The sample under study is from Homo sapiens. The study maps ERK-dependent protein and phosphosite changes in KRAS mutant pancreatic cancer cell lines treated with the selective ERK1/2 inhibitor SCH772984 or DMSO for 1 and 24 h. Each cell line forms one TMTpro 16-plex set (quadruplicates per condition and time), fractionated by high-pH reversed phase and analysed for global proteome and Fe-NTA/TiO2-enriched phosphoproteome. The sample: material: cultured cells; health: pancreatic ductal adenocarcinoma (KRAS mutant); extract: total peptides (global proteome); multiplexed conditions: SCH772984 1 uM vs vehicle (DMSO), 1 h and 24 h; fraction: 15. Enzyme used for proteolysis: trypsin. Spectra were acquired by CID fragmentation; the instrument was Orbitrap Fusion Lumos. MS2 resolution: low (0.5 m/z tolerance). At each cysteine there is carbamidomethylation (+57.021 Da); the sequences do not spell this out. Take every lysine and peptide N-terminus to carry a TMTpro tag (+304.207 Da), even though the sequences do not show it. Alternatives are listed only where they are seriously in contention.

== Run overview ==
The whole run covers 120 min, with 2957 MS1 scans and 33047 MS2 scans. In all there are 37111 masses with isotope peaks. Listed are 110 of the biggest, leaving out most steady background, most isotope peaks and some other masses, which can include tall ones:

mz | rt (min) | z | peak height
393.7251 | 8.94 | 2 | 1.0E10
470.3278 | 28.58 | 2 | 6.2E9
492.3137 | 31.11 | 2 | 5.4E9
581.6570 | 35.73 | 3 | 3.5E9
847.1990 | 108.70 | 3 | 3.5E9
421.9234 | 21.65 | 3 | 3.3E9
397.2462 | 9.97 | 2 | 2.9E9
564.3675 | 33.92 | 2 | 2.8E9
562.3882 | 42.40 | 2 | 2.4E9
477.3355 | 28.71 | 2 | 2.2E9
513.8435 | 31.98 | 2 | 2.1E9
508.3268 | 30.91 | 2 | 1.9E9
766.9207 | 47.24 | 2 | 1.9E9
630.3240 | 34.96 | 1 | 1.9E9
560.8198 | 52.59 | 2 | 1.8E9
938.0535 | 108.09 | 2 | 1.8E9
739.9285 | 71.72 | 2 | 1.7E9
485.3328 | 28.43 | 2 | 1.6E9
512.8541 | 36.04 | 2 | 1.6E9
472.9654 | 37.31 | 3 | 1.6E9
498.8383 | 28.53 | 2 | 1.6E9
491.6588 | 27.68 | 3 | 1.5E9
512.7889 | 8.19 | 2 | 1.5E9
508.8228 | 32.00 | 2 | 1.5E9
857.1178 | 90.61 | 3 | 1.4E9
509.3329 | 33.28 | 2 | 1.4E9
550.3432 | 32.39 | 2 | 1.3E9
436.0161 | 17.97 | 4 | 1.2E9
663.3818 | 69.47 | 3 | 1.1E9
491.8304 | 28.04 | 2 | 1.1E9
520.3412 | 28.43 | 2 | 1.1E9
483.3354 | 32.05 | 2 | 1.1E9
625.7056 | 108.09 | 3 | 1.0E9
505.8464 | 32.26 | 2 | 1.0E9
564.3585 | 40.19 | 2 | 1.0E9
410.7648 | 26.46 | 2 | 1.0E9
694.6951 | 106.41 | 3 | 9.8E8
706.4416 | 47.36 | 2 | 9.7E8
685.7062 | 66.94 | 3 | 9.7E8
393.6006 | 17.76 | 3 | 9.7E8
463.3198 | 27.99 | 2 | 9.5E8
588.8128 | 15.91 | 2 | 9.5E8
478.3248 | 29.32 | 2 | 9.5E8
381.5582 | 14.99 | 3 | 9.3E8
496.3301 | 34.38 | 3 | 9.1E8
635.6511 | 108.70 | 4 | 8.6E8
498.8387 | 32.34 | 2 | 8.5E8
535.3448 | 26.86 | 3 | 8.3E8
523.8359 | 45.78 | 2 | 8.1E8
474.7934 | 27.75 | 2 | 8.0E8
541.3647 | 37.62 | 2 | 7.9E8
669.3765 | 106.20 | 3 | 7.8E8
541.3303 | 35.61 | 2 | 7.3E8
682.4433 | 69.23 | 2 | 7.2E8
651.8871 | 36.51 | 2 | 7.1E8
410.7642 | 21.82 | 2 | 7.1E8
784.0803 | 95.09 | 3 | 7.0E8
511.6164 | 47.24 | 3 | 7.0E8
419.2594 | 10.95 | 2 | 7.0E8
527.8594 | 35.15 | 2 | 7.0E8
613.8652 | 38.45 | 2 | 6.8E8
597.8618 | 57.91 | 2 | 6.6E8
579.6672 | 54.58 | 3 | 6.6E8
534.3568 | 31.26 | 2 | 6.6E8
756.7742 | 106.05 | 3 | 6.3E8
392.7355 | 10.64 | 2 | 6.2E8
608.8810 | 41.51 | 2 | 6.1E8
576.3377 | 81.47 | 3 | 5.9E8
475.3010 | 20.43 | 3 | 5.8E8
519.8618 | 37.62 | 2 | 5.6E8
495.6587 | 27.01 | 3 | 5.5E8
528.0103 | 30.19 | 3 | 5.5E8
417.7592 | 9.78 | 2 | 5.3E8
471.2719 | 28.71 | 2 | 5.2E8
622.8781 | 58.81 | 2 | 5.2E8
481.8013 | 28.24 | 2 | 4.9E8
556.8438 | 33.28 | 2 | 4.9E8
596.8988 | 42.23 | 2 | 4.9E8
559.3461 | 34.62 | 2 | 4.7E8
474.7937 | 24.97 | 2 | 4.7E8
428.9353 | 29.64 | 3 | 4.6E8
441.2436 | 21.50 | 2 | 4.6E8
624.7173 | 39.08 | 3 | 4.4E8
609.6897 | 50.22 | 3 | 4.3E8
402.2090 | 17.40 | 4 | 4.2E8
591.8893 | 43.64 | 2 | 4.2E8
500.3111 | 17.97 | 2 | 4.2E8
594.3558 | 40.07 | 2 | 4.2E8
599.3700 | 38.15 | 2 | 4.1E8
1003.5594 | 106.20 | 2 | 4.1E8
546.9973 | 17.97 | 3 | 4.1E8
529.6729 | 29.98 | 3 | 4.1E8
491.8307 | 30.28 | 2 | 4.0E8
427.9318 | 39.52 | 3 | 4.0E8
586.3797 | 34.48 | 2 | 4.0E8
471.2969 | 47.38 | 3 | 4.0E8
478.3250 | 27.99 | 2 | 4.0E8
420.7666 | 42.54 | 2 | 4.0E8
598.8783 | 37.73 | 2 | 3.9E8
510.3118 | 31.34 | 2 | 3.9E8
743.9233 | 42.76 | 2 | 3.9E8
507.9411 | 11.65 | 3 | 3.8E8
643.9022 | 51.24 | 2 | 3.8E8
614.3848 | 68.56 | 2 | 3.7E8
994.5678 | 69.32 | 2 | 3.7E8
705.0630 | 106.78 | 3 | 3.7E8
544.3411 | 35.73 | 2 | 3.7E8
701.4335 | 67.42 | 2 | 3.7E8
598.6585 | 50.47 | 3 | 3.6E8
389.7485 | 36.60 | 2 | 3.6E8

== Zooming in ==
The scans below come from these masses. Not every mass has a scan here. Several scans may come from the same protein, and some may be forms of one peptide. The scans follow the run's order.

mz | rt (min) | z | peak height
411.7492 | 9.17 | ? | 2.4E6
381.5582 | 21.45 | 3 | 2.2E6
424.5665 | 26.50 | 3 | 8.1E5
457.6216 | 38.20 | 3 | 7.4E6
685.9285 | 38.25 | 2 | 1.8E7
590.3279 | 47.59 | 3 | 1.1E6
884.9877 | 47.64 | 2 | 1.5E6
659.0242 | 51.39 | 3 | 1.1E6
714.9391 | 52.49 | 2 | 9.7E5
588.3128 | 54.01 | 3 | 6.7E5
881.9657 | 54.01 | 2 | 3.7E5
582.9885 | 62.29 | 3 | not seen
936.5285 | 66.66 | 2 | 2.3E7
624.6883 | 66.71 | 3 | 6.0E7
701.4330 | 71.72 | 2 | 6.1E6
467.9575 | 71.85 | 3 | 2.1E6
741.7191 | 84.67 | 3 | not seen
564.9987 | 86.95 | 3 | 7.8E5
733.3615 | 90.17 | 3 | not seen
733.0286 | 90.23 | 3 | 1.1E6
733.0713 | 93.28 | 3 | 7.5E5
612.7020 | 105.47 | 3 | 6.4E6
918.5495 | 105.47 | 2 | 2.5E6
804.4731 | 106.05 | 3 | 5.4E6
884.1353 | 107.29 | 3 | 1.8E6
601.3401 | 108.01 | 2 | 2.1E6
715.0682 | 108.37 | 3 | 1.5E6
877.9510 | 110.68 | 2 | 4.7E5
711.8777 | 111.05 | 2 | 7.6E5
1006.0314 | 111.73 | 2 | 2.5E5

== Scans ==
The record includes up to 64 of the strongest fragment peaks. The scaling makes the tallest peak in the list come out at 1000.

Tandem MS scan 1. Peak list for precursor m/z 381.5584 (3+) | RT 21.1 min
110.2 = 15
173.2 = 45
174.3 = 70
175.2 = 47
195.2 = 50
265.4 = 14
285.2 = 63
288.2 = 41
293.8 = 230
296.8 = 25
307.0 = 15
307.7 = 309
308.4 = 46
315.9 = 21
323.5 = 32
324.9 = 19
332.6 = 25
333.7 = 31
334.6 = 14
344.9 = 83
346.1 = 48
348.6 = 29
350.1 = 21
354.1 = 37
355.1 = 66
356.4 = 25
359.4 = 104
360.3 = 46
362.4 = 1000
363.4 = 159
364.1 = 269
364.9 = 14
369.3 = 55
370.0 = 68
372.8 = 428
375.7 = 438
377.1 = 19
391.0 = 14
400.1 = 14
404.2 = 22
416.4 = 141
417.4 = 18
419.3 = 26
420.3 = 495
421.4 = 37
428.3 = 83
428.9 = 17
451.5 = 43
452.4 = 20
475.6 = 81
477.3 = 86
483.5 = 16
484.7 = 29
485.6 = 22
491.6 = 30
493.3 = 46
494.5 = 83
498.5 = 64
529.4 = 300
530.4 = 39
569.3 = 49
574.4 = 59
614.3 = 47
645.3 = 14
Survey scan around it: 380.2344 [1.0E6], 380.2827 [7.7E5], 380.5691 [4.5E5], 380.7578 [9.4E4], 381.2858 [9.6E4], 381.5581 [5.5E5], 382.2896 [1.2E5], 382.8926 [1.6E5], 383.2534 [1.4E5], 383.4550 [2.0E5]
Marked peaks: 288.2 y2 | 416.4 y3 | 529.4 y4 | 362.4 y6++ | 420.3 b1 | 477.3 b2 | 614.3 b3 | 307.7 b3++ | 364.1 b4++ | 428.3 b5++ | 375.7 prec-H2O+++ | 417.4 y3 isotope | 421.4 b1 isotope | 530.4 y4 isotope
Peptide matches:
- DGHLQLR (98%)

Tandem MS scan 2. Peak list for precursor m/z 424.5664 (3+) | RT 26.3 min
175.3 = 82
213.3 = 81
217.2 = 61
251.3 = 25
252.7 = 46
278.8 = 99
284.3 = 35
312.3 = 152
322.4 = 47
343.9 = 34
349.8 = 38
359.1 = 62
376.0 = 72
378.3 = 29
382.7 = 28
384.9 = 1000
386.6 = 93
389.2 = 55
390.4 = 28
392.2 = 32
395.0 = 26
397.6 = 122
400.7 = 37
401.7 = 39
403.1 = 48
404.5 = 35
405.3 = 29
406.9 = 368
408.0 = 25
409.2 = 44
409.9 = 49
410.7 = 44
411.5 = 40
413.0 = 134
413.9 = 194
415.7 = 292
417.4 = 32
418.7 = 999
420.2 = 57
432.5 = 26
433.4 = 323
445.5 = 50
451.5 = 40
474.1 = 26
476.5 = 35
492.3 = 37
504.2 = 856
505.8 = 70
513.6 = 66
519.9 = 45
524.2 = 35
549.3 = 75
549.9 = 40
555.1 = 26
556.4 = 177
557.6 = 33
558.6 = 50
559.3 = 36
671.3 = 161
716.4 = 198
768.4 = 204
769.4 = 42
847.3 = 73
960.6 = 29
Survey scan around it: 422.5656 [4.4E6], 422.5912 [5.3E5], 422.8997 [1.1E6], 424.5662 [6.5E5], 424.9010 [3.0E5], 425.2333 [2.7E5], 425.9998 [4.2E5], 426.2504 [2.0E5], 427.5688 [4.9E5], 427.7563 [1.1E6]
Marked peaks: 175.3 y1 | 312.3 y2 | 213.3 y3++ | 556.4 y4 | 278.8 y4++ | 671.3 y5 | 768.4 y6 | 384.9 y6++ | 420.2 y7++ | 433.4 b1 | 504.2 b2 | 716.4 b4 | 847.3 b5 | 960.6 b6 | 549.3 b7++ | 415.7 b5-H2O++ or b5-NH3++ | 418.7 prec-H2O+++ | 769.4 y6 isotope
Peptide matches:
- QAPDMLHR (99%)

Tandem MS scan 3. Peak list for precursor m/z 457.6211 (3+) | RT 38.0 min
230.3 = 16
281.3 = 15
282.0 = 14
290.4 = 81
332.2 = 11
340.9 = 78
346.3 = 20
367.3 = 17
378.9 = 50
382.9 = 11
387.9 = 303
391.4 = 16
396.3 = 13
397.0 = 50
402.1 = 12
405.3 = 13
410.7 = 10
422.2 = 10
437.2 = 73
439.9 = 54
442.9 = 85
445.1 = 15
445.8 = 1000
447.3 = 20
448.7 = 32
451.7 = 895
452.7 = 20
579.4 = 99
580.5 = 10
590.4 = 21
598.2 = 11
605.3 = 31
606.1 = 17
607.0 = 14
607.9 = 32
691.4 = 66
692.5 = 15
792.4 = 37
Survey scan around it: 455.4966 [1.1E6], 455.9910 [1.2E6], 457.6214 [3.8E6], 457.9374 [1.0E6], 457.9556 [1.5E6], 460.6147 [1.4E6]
Marked peaks: 579.4 y2 | 290.4 y2++ | 340.9 y3++ | 590.4 b3 | 691.4 b4 | 792.4 b5 | 397.0 b5++ | 387.9 b5-H2O++ | 451.7 prec-H2O+++ | 580.5 y2 isotope | 692.5 b4 isotope
Peptide matches:
- LTATTQK (90%)

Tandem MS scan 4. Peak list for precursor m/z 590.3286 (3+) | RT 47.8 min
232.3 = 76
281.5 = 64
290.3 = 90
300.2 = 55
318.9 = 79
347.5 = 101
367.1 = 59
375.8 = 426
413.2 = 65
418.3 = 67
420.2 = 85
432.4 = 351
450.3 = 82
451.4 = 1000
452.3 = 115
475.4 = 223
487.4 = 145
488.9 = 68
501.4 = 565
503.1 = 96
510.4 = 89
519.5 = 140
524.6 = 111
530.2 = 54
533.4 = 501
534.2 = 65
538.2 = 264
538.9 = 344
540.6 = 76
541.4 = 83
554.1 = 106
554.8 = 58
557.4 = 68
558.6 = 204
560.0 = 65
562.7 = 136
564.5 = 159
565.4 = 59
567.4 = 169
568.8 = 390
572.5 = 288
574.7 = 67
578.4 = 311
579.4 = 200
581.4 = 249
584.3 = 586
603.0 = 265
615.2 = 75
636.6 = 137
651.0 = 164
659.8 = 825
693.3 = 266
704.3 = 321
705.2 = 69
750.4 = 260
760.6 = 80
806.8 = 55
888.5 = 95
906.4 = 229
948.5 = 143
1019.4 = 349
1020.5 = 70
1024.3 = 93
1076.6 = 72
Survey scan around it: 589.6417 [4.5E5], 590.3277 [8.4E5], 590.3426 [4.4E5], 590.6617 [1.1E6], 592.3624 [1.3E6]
Marked peaks: 451.4 y1 | 290.3 y2++ | 318.9 y3++ | 693.3 y4 | 750.4 y5 | 375.8 y5++ | 432.4 y6++ | 533.4 y8++ | 534.2 b3 | 906.4 b7 | 1019.4 b8 | 510.4 b8++ | 1076.6 b9 | 538.9 b9++ | 567.4 b10++ | 659.8 b12++ | 501.4 b8-H2O++ | 651.0 b12-H2O++ | 704.3 b5 or y12++ | 584.3 prec-H2O+++ | 452.3 y1 isotope | 1020.5 b8 isotope
Peptide matches:
- GGDGIN(+0.98)SIGGGQK (95%)

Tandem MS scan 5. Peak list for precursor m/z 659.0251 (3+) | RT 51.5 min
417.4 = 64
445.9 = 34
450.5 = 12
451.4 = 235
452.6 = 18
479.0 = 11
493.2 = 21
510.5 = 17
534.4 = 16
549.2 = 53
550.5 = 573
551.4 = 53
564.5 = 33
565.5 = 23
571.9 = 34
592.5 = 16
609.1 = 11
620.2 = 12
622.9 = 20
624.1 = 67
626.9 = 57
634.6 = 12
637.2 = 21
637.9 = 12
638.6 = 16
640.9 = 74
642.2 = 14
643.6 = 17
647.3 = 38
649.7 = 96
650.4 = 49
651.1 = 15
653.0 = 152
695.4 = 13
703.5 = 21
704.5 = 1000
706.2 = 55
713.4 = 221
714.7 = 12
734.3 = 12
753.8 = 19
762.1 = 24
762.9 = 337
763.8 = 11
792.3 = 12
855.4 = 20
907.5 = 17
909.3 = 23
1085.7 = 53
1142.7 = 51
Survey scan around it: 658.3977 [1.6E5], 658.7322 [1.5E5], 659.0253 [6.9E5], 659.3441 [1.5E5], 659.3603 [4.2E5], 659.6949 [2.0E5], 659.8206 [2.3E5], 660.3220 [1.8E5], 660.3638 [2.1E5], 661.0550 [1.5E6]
Marked peaks: 451.4 y1 | 550.5 y2 | 649.7 y3 | 417.4 y5++ | 445.9 y6++ | 855.4 b5 | 1085.7 b7 | 1142.7 b8 | 571.9 b8++ | 713.4 b11++ | 762.9 b12++ | 704.5 b11-H2O++ | 653.0 prec-H2O+++ | 452.6 y1 isotope | 551.4 y2 isotope
Peptide matches:
- GSNEYTEGPSVVK (99%)

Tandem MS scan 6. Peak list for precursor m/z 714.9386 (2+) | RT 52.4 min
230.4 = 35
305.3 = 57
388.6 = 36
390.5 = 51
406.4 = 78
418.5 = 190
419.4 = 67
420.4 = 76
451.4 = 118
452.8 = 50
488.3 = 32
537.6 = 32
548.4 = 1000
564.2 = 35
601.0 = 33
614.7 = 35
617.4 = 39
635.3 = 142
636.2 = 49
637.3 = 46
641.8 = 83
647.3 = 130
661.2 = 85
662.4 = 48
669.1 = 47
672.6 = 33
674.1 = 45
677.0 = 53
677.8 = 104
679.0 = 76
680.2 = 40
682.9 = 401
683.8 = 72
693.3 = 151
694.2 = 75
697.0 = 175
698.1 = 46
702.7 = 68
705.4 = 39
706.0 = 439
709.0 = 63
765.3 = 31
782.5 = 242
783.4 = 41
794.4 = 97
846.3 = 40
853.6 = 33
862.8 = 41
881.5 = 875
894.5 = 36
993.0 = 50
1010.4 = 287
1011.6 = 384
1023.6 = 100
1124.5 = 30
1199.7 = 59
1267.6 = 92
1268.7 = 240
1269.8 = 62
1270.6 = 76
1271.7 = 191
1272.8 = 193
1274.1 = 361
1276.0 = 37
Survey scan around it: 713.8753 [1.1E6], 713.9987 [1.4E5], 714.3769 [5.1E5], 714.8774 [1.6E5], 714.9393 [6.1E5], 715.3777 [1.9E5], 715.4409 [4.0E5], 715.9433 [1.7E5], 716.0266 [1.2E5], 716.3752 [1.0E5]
Marked peaks: 451.4 y1 | 548.4 y2 | 647.3 y3 | 794.4 y4 | 1023.6 y6 | 406.4 b1 | 635.3 b3 | 782.5 b4 | 881.5 b5 | 617.4 b3-H2O | 853.6 a5 | 706.0 prec-H2O++ | 636.2 b3 isotope | 783.4 b4 isotope
Peptide matches:
- TTQFVPK (95%)

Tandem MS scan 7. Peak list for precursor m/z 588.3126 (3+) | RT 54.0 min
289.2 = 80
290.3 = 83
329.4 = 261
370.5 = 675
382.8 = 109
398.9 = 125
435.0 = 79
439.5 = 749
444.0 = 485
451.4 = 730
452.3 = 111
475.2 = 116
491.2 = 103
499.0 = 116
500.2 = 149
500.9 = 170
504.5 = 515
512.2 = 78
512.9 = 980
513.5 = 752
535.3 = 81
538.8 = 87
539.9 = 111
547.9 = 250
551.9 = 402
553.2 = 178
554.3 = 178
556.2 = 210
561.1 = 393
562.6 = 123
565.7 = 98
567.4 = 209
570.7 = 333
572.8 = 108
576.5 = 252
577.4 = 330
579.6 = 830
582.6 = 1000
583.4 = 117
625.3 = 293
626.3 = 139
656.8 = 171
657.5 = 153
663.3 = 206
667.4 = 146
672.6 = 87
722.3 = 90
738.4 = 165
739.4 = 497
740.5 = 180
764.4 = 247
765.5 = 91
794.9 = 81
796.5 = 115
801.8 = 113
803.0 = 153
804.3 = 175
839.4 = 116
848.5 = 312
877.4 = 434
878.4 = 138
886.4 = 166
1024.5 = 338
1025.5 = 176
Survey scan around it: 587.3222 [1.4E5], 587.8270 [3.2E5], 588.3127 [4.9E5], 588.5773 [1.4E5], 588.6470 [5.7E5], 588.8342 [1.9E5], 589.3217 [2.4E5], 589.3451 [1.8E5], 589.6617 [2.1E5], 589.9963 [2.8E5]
Marked peaks: 451.4 y1 | 579.6 y2 | 739.4 y3 | 370.5 y3++ | 886.4 y4 | 444.0 y4++ | 500.2 y5++ | 764.4 b4 | 382.8 b4++ | 877.4 b5 | 439.5 b5++ | 1024.5 b6 | 512.9 b6++ | 656.8 b8++ | 435.0 y4-H2O++ | 290.3 y2++ or b2++ | 582.6 prec-H2O+++ | 452.3 y1 isotope | 740.5 y3 isotope | 765.5 b4 isotope | 878.4 b5 isotope | 1025.5 b6 isotope
Peptide matches:
- NCGQLFCQK (99%)

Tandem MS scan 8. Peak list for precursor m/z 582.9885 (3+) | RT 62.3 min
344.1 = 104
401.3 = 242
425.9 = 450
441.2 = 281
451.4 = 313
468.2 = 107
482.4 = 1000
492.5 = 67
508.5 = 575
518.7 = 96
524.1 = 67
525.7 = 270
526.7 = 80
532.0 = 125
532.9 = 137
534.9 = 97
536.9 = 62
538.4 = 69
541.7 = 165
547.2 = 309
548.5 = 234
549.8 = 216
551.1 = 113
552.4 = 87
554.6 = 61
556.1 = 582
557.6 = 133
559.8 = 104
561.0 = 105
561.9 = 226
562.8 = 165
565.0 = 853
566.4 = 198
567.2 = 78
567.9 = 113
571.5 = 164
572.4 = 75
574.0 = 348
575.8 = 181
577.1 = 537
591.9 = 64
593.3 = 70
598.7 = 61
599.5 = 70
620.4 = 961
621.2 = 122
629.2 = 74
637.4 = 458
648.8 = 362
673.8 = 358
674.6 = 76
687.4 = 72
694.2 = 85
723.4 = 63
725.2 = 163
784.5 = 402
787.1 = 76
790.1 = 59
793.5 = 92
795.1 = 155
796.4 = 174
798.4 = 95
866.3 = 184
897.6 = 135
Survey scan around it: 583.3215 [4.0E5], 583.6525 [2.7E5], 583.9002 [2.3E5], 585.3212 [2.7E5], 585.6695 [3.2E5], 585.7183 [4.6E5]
Marked peaks: 451.4 y1 | 508.5 y2 | 637.4 y3 | 784.5 y4 | 897.6 y5 | 687.4 b3 | 344.1 b3++ | 425.9 b4++ | 482.4 b5++ | 556.1 b6++ | 620.4 b7++ | 648.8 b8++ | 538.4 b2-H2O | 577.1 prec-H2O+++
Peptide matches:
- NHMYLFEGK (99%)

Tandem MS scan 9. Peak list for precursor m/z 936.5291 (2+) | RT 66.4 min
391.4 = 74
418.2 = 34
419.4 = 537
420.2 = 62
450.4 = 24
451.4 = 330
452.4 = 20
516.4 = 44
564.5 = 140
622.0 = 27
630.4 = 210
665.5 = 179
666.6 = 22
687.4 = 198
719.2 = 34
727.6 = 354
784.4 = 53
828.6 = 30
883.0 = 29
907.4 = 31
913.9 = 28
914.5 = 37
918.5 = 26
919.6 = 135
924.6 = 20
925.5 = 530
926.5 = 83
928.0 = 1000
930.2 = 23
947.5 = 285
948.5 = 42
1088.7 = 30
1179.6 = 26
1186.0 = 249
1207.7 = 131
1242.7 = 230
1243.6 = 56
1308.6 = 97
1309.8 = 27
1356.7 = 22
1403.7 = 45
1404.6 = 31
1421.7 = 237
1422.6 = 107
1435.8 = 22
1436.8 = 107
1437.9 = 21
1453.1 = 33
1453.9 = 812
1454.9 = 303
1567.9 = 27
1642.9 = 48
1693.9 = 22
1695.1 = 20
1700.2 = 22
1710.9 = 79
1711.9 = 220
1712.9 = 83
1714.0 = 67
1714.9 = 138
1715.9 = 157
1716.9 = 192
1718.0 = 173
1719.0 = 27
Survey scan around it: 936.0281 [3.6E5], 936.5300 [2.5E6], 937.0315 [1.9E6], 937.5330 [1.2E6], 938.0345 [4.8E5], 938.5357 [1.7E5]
Marked peaks: 451.4 y1 | 564.5 y2 | 665.5 y3 | 828.6 y4 | 925.5 y5 | 1088.7 y6 | 1242.7 y8 | 622.0 y8++ | 1356.7 y9 | 1453.9 y10 | 727.6 y10++ | 419.4 b1 | 516.4 b2 | 630.4 b3 | 687.4 b4 | 784.4 b5 | 947.5 b6 | 1207.7 b8 | 1308.6 b9 | 1421.7 b10 | 1435.8 y10-H2O | 1436.8 y10-NH3 | 1403.7 b10-H2O | 391.4 a1 | 919.6 a6 | 1179.6 a8 | 928.0 prec-H2O++ | 420.2 b1 isotope | 452.4 y1 isotope | 666.6 y3 isotope | 926.5 y5 isotope | 948.5 b6 isotope | 1243.6 y8 isotope | 1309.8 b9 isotope | 1404.6 b10-H2O isotope | 1422.6 b10 isotope | 1437.9 y10-NH3 isotope | 1454.9 y10 isotope
Peptide matches:
- NPNGPYPYTLK (99%)

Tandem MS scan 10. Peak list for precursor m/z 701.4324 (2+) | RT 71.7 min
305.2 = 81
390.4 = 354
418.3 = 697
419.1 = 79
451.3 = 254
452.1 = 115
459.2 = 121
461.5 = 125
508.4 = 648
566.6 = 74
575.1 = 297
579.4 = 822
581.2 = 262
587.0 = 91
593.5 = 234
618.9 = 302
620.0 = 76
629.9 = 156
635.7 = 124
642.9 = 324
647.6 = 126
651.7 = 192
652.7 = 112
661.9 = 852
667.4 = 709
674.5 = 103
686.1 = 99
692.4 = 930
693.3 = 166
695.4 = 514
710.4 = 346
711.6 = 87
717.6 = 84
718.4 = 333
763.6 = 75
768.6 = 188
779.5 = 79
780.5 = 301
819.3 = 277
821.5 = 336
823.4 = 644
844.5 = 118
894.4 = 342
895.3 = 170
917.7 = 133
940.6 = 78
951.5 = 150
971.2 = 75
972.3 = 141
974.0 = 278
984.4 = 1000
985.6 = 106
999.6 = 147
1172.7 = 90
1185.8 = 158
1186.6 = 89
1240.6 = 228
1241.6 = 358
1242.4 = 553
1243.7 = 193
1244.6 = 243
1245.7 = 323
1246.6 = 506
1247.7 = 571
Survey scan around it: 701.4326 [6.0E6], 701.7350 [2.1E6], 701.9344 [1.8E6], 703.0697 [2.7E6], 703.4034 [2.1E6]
Marked peaks: 451.3 y1 | 508.4 y2 | 579.4 y3 | 821.5 y5 | 984.4 y6 | 418.3 b1 | 581.2 b2 | 710.4 b3 | 823.4 b4 | 894.4 b5 | 951.5 b6 | 390.4 a1 | 895.3 b5 isotope | 985.6 y6 isotope
Peptide matches:
- IYELAGK (99%)

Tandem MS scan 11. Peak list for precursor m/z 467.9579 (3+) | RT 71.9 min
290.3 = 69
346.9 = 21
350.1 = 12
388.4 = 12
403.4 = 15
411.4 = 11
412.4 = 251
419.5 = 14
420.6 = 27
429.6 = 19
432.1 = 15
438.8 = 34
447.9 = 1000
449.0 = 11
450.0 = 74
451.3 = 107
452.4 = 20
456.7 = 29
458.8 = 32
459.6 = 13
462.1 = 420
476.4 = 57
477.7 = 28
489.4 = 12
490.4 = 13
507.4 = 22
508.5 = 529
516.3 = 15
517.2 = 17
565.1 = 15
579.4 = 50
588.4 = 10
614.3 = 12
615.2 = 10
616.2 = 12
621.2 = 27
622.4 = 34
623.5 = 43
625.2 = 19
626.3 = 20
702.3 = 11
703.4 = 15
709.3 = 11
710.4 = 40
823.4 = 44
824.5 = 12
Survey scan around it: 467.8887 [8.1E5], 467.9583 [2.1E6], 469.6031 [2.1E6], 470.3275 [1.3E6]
Same neutral mass as scan 10, at another charge and at about the same time. The peaks in common include that scan's b3, b4, y1, y2 and y3.
Marked peaks: 451.3 y1 | 508.5 y2 | 579.4 y3 | 290.3 y3++ | 346.9 y4++ | 710.4 b3 | 823.4 b4 | 412.4 b4++ | 447.9 b5++ | 476.4 b6++ | 438.8 b5-H2O++ | 462.1 prec-H2O+++ | 452.4 y1 isotope | 824.5 b4 isotope
Peptide matches:
- IYELAGK (90%)
- EYLIAGK (5%)
Different peptides fit this precursor.

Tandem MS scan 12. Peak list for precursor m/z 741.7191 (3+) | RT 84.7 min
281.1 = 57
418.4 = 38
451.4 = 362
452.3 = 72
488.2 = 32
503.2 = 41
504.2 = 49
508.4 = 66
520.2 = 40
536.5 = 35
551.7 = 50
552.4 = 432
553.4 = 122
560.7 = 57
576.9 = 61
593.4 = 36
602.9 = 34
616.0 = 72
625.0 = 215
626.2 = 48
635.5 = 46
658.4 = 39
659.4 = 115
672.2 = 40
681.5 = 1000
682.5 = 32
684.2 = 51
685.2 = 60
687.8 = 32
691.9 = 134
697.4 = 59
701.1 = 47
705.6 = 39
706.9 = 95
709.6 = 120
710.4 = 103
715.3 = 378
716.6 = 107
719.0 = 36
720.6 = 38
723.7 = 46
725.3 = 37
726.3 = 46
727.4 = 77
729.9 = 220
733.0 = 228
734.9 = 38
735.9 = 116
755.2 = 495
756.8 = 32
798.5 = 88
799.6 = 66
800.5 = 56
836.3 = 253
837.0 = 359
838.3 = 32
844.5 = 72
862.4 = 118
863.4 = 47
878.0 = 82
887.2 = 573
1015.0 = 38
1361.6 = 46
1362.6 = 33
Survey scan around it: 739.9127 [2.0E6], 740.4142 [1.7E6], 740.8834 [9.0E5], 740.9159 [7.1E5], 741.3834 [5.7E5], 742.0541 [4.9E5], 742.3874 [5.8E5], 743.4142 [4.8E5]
Marked peaks: 451.4 y1 | 552.4 y2 | 715.3 y3 | 862.4 y4 | 488.2 y5++ | 418.4 b1 | 560.7 b7++ | 625.0 b8++ | 1361.6 b9 | 681.5 b9++ | 755.2 b10++ | 836.3 b11++ | 887.2 b12++ | 697.4 y3-H2O | 844.5 y4-H2O | 716.6 y9-NH3++ | 878.0 b12-H2O++ | 735.9 prec-H2O+++ | 452.3 y1 isotope | 553.4 y2 isotope | 863.4 y4 isotope | 1362.6 b9 isotope
Peptide matches:
- LQDNDDDQLFYTK (99%)

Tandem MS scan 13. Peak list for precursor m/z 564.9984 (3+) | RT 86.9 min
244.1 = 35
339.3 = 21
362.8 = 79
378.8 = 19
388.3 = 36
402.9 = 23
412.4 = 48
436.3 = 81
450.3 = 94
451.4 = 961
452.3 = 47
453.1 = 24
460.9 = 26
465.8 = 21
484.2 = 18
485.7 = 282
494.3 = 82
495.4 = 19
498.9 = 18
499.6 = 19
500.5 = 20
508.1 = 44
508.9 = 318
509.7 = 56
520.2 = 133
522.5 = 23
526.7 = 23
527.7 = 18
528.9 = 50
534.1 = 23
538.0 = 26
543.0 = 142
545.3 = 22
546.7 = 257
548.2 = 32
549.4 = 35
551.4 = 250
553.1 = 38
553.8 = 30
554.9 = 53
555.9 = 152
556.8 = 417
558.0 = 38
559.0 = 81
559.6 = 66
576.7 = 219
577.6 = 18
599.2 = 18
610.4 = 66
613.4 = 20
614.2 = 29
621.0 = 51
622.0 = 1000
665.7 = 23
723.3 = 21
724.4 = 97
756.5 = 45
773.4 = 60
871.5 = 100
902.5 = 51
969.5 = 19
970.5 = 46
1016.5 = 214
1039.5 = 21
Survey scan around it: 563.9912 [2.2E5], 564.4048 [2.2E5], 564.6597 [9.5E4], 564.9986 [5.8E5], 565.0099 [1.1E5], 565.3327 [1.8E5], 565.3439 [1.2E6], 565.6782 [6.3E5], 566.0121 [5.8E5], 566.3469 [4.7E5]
Marked peaks: 451.4 y1 | 339.3 y3++ | 460.9 y5++ | 610.4 b3 | 773.4 b4 | 902.5 b5 | 1016.5 b6 | 508.9 b6++ | 622.0 b8++ | 556.8 b7-H2O++ | 559.0 prec-H2O+++ | 452.3 y1 isotope
Peptide matches:
- ASFYENIIK (95%)

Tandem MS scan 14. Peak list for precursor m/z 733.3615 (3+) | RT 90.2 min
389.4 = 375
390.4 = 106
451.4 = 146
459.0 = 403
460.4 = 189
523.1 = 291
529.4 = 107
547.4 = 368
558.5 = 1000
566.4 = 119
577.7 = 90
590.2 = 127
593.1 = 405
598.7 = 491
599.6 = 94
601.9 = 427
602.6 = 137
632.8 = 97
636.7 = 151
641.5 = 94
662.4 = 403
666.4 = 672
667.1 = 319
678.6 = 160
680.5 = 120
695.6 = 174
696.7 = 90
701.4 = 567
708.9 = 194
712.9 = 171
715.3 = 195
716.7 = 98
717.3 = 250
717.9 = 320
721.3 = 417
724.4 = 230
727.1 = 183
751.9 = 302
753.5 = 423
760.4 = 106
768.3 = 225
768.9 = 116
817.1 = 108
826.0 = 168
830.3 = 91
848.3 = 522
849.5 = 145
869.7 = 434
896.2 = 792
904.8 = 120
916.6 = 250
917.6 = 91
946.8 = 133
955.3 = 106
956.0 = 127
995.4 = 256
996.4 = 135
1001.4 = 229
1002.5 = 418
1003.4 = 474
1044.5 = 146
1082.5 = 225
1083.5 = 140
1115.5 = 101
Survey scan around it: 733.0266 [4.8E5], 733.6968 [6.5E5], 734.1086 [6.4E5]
Marked peaks: 389.4 y3 | 460.4 y4 | 547.4 y5 | 662.4 y6 | 848.3 y8 | 995.4 y9 | 1082.5 y10 | 577.7 y11++ | 641.5 y12++ | 753.5 b4 | 916.6 b5 | 1044.5 b6 | 1115.5 b7 | 601.9 b8++ | 826.0 b12++ | 869.7 b13++ | 529.4 y5-H2O | 593.1 b8-H2O++ | 666.4 b9-H2O++ | 817.1 b12-H2O++ | 896.2 b14-H2O++ | 390.4 y3 isotope | 849.5 y8 isotope | 917.6 b5 isotope | 996.4 y9 isotope | 1083.5 y10 isotope
Peptide matches:
- YGDLYQASFDADSATLR selected as M+1 (99%)

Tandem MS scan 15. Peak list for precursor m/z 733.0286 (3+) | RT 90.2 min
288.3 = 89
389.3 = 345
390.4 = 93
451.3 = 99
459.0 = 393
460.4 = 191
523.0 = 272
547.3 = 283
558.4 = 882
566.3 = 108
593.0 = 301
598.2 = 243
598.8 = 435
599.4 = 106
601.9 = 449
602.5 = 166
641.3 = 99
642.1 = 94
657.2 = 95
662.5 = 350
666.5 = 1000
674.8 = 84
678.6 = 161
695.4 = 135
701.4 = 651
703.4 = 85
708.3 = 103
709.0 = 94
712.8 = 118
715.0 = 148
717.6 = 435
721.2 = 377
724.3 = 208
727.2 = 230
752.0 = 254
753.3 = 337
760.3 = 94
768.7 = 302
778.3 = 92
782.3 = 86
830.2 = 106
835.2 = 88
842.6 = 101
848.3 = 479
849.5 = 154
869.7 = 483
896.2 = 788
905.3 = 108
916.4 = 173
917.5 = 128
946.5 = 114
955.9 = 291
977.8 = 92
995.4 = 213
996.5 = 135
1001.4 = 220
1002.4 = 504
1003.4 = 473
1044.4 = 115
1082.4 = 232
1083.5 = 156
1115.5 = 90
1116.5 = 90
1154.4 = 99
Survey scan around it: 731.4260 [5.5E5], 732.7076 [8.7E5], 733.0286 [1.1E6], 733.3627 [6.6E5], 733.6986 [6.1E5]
Marked peaks: 288.3 y2 | 389.3 y3 | 460.4 y4 | 547.3 y5 | 662.5 y6 | 848.3 y8 | 995.4 y9 | 1082.4 y10 | 641.3 y12++ | 753.3 b4 | 916.4 b5 | 1044.4 b6 | 1115.5 b7 | 601.9 b8++ | 768.7 b11++ | 869.7 b13++ | 905.3 b14++ | 593.0 b8-H2O++ | 666.5 b9-H2O++ | 896.2 b14-H2O++ | 946.5 b15-H2O++ | 727.2 prec-H2O+++ | 390.4 y3 isotope | 849.5 y8 isotope | 917.5 b5 isotope | 996.5 y9 isotope | 1083.5 y10 isotope
Peptide matches:
- YGDLYQASFDADSATLR (99%)

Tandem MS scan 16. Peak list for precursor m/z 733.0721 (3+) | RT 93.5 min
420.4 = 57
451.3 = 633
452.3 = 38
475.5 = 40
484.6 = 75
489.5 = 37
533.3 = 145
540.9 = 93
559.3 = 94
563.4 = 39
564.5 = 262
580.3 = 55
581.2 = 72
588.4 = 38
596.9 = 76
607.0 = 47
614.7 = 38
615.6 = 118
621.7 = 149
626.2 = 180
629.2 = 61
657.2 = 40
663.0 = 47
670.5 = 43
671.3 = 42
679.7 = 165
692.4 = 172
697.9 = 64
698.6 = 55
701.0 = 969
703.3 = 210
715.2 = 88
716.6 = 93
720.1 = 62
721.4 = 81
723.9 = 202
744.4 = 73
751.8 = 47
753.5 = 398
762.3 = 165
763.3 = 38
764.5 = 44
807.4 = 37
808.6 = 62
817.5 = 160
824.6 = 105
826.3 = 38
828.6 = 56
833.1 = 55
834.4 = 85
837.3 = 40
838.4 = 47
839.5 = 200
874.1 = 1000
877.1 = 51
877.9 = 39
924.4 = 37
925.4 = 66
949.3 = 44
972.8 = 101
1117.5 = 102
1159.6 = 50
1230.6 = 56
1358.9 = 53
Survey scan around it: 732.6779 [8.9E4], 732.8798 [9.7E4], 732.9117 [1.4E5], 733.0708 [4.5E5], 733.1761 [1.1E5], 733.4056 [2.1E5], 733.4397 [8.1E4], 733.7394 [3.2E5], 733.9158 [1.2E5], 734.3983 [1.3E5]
Marked peaks: 451.3 y1 | 564.5 y2 | 692.4 y3 | 839.5 y4 | 540.9 y6++ | 663.0 y8++ | 833.1 y11++ | 533.3 b2 | 744.4 b4 | 1117.5 b7 | 559.3 b7++ | 1230.6 b8 | 615.6 b8++ | 679.7 b9++ | 753.5 b10++ | 817.5 b11++ | 874.1 b12++ | 452.3 y1 isotope
Peptide matches:
- DIPNEN(+0.98)ELQFQIK (95%)

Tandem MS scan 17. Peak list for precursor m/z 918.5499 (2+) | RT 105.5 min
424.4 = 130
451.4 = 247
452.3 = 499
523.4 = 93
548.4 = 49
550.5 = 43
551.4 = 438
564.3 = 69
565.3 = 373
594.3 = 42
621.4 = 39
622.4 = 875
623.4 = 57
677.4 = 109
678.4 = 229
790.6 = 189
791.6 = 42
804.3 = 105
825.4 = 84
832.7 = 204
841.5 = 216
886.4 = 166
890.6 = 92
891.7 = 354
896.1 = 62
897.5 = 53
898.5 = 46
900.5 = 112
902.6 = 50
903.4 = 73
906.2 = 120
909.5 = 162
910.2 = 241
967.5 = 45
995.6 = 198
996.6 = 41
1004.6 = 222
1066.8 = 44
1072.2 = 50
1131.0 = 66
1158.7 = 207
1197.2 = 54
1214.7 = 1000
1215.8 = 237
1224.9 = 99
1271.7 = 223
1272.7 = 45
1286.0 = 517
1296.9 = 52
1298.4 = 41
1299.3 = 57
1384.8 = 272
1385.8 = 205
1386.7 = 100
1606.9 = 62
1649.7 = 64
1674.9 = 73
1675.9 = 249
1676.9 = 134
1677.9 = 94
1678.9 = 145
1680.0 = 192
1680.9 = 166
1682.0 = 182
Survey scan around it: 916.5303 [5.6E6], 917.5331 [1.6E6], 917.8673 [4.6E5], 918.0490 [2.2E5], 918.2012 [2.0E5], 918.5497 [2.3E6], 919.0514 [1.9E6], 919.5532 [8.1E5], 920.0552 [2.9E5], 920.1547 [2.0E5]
Marked peaks: 451.4 y1 | 565.3 y2 | 678.4 y3 | 841.5 y4 | 1004.6 y5 | 1214.7 y7 | 1384.8 y9 | 452.3 b1 | 551.4 b2 | 622.4 b3 | 832.7 b5 | 995.6 b6 | 1158.7 b7 | 1271.7 b8 | 548.4 y2-NH3 | 424.4 a1 | 523.4 a2 | 594.3 a3 | 909.5 prec-H2O++ | 623.4 b3 isotope | 996.6 b6 isotope | 1215.8 y7 isotope | 1272.7 b8 isotope
Peptide matches:
- FVAPLYYINK (99%)

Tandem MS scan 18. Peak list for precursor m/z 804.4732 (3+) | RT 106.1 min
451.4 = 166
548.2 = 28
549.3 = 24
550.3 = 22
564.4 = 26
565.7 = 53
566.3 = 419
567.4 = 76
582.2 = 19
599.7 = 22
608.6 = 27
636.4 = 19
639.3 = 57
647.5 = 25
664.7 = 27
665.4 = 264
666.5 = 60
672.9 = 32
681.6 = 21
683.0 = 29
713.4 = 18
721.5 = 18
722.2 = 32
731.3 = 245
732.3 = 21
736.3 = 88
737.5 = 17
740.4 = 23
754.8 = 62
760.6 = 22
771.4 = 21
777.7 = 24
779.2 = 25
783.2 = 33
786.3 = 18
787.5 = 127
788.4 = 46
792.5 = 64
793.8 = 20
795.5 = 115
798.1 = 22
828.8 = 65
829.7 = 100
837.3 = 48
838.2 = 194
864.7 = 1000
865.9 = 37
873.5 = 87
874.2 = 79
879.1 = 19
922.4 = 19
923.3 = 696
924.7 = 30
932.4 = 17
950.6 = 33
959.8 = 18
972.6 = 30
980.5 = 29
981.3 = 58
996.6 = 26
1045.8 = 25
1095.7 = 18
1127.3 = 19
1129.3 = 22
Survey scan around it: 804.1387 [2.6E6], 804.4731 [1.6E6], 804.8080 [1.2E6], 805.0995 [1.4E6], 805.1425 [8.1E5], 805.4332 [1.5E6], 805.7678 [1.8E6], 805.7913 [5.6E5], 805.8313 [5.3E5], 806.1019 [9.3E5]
Marked peaks: 451.4 y1 | 566.3 y2 | 665.4 y3 | 736.3 y4 | 950.6 y6 | 731.3 b11++ | 787.5 b12++ | 838.2 b13++ | 873.5 b14++ | 923.3 b15++ | 864.7 b14-H2O++ | 567.4 y2 isotope | 666.5 y3 isotope | 737.5 y4 isotope
Peptide matches:
- LGLLDTQTSQVLTAVDK selected as M+1 (99%)

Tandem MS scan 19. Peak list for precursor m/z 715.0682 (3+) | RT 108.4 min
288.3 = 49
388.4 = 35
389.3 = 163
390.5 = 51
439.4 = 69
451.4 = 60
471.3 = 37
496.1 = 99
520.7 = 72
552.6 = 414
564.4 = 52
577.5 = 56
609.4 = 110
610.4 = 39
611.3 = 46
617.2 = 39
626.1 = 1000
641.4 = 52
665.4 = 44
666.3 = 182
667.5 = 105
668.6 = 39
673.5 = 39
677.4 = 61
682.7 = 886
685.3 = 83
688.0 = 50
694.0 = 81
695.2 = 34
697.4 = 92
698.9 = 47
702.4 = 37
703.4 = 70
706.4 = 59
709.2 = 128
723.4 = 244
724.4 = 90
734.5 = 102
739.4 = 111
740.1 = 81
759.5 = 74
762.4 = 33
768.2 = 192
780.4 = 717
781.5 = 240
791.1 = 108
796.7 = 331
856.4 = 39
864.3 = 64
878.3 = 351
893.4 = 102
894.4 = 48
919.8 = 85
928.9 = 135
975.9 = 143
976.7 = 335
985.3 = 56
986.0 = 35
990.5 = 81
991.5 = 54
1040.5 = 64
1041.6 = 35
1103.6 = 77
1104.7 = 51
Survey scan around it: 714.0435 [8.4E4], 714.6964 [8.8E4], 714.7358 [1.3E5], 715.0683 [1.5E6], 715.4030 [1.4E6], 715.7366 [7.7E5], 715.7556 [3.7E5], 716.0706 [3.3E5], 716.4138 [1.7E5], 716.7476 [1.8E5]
Marked peaks: 288.3 y2 | 389.3 y3 | 609.4 y5 | 666.3 y6 | 723.4 y7 | 893.4 y9 | 1040.5 y10 | 520.7 y10++ | 577.5 y11++ | 990.5 b6 | 496.1 b6++ | 1103.6 b7 | 626.1 b8++ | 768.2 b12++ | 796.7 b13++ | 878.3 b14++ | 928.9 b15++ | 985.3 b16++ | 706.4 y7-NH3 | 919.8 b15-H2O++ | 552.6 y4 or b7++ | 682.7 y13++ or b9++ | 780.4 y8 or b4 | 709.2 prec-H2O+++ | 610.4 y5 isotope | 724.4 y7 isotope | 894.4 y9 isotope | 991.5 b6 isotope | 1041.6 y10 isotope | 1104.7 b7 isotope
Peptide matches:
- TFNLPLLM(+15.99)LGGGGYTIR (99%)

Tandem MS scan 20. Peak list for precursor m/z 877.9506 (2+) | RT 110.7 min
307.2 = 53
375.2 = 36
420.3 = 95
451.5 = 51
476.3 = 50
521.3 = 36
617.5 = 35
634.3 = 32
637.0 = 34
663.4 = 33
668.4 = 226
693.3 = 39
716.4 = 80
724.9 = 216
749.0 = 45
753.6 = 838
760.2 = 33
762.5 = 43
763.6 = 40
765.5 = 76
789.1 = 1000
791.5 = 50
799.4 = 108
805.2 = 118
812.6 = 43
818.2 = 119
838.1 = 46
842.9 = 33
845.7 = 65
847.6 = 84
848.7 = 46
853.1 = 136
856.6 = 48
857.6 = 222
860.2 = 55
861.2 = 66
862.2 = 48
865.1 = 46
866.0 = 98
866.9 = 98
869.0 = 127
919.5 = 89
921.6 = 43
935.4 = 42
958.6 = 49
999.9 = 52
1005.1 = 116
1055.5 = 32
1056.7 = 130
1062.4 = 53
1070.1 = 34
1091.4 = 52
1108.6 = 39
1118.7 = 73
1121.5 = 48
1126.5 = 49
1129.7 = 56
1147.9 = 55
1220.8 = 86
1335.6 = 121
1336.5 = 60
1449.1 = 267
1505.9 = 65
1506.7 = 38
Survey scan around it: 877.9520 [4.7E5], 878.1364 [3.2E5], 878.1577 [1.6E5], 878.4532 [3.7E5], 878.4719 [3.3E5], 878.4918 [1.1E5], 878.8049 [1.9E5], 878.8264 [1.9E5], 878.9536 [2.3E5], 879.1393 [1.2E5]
Marked peaks: 307.2 y3 | 420.3 y4 | 634.3 y6 | 617.5 b3 | 716.4 b4 | 845.7 b5 | 1335.6 b9 | 1449.1 b10 | 1505.9 b11 | 476.3 a2 | 869.0 prec-H2O++ | 1336.5 b9 isotope | 1506.7 b11 isotope
Peptide matches:
- QALVEFEDVLGAC (90%)

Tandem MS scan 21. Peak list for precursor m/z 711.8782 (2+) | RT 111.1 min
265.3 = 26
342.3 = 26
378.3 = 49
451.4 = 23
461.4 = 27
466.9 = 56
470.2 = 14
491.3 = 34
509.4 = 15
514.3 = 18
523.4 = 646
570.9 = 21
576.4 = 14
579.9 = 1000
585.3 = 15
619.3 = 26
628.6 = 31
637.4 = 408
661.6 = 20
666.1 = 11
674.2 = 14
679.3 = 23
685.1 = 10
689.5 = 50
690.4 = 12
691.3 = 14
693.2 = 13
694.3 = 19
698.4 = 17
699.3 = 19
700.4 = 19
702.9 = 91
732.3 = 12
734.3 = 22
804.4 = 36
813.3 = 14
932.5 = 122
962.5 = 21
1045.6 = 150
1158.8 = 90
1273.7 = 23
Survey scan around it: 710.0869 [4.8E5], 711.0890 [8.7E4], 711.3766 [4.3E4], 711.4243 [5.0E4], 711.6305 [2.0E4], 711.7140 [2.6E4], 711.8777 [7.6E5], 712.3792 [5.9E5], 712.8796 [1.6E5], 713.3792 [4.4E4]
Marked peaks: 265.3 y2 | 378.3 y3 | 491.3 y4 | 619.3 y5 | 734.3 y6 | 962.5 y8 | 461.4 b2 | 576.4 b3 | 689.5 b4 | 804.4 b5 | 932.5 b6 | 1045.6 b7 | 1158.8 b8 | 1273.7 b9 | 702.9 prec-H2O++ | 690.4 b4 isotope
Peptide matches:
- GVDLDQLLDM (99%)

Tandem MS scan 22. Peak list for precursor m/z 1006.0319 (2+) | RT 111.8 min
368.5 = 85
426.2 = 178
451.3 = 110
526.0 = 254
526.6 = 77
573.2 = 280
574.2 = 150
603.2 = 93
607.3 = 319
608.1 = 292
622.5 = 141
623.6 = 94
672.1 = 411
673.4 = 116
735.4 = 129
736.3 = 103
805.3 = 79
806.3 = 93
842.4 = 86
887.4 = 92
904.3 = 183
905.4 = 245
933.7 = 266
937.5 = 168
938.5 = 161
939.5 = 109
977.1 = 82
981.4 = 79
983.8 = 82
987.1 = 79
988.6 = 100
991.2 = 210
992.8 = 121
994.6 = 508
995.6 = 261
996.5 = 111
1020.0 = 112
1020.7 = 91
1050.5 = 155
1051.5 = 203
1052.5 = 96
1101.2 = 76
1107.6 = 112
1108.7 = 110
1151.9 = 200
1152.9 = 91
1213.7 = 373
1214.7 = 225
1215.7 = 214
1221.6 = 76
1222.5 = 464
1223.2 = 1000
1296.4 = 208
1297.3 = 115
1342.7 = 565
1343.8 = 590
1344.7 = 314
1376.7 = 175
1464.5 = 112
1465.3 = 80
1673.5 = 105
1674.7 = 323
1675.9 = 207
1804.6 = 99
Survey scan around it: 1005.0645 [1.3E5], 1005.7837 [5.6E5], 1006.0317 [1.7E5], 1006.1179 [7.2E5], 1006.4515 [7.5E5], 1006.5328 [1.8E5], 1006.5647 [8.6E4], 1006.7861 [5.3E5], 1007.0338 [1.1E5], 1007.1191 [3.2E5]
Marked peaks: -
Peptide matches: not identified

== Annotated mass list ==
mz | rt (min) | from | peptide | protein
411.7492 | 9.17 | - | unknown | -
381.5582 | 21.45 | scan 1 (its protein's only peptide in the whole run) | DGHLQLR | P4HTM (rests on one peptide)
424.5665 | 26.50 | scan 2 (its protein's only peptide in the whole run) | QAPDMLHR | G3BP1 (rests on one peptide)
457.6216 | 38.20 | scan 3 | LTATTQK | TPR
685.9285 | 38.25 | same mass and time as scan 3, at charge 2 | LTATTQK | TPR
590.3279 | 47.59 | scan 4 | GGDGIN(+0.98)SIGGGQK | PLOD2
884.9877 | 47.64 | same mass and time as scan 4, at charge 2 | GGDGIN(+0.98)SIGGGQK | PLOD2
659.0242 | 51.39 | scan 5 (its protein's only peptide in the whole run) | GSNEYTEGPSVVK | SPRY1 (rests on one peptide)
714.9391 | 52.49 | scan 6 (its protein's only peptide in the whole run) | TTQFVPK | SENP2 (rests on one peptide)
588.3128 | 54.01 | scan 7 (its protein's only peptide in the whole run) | NCGQLFCQK | WDFY3 (rests on one peptide)
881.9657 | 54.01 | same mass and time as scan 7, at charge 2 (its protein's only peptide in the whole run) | NCGQLFCQK | WDFY3 (rests on one peptide)
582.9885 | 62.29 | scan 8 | NHMYLFEGK | CHD1L
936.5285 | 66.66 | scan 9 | NPNGPYPYTLK | HNRNPL
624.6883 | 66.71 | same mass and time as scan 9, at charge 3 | NPNGPYPYTLK | HNRNPL
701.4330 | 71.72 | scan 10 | IYELAGK | CHD1L
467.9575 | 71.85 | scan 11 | IYELAGK | CHD1L
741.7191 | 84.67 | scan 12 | LQDNDDDQLFYTK | PLOD2
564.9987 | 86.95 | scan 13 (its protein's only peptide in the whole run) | ASFYENIIK | DOCK5 (rests on one peptide)
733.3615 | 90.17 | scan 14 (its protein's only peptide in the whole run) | YGDLYQASFDADSATLR selected as M+1 | INTS7 (rests on one peptide)
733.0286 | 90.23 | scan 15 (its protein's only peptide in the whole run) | YGDLYQASFDADSATLR | INTS7 (rests on one peptide)
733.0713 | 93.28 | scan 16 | DIPNEN(+0.98)ELQFQIK | AP2B1
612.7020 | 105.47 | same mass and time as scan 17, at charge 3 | FVAPLYYINK | SLC26A2
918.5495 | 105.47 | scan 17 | FVAPLYYINK | SLC26A2
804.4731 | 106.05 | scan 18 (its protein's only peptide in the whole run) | LGLLDTQTSQVLTAVDK selected as M+1 | EPPK1 (rests on one peptide)
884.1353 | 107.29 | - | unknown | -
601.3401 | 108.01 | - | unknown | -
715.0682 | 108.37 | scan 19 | TFNLPLLM(+15.99)LGGGGYTIR | HDAC2
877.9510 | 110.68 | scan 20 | QALVEFEDVLGAC | HNRNPL
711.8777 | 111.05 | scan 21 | GVDLDQLLDM | RPS15
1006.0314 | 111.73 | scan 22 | unknown | -

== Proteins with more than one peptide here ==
- Scans 4 and 12: 2 peptides of Procollagen-lysine,2-oxoglutarate 5-dioxygenase 2 (PLOD2, O00469). These scans cover residues 77-89 and 185-197 of its 737 residues.
- Scans 8, 10 and 11: 2 peptides of Chromodomain-helicase-DNA-binding protein 1-like (CHD1L, Q86WJ1). These scans cover residues 570-578 and 765-771 of its 897 residues.
- Scans 9 and 20: 2 peptides of Heterogeneous nuclear ribonucleoprotein L (HNRNPL, P14866). These scans cover residues 139-151 and 569-579 of its 589 residues.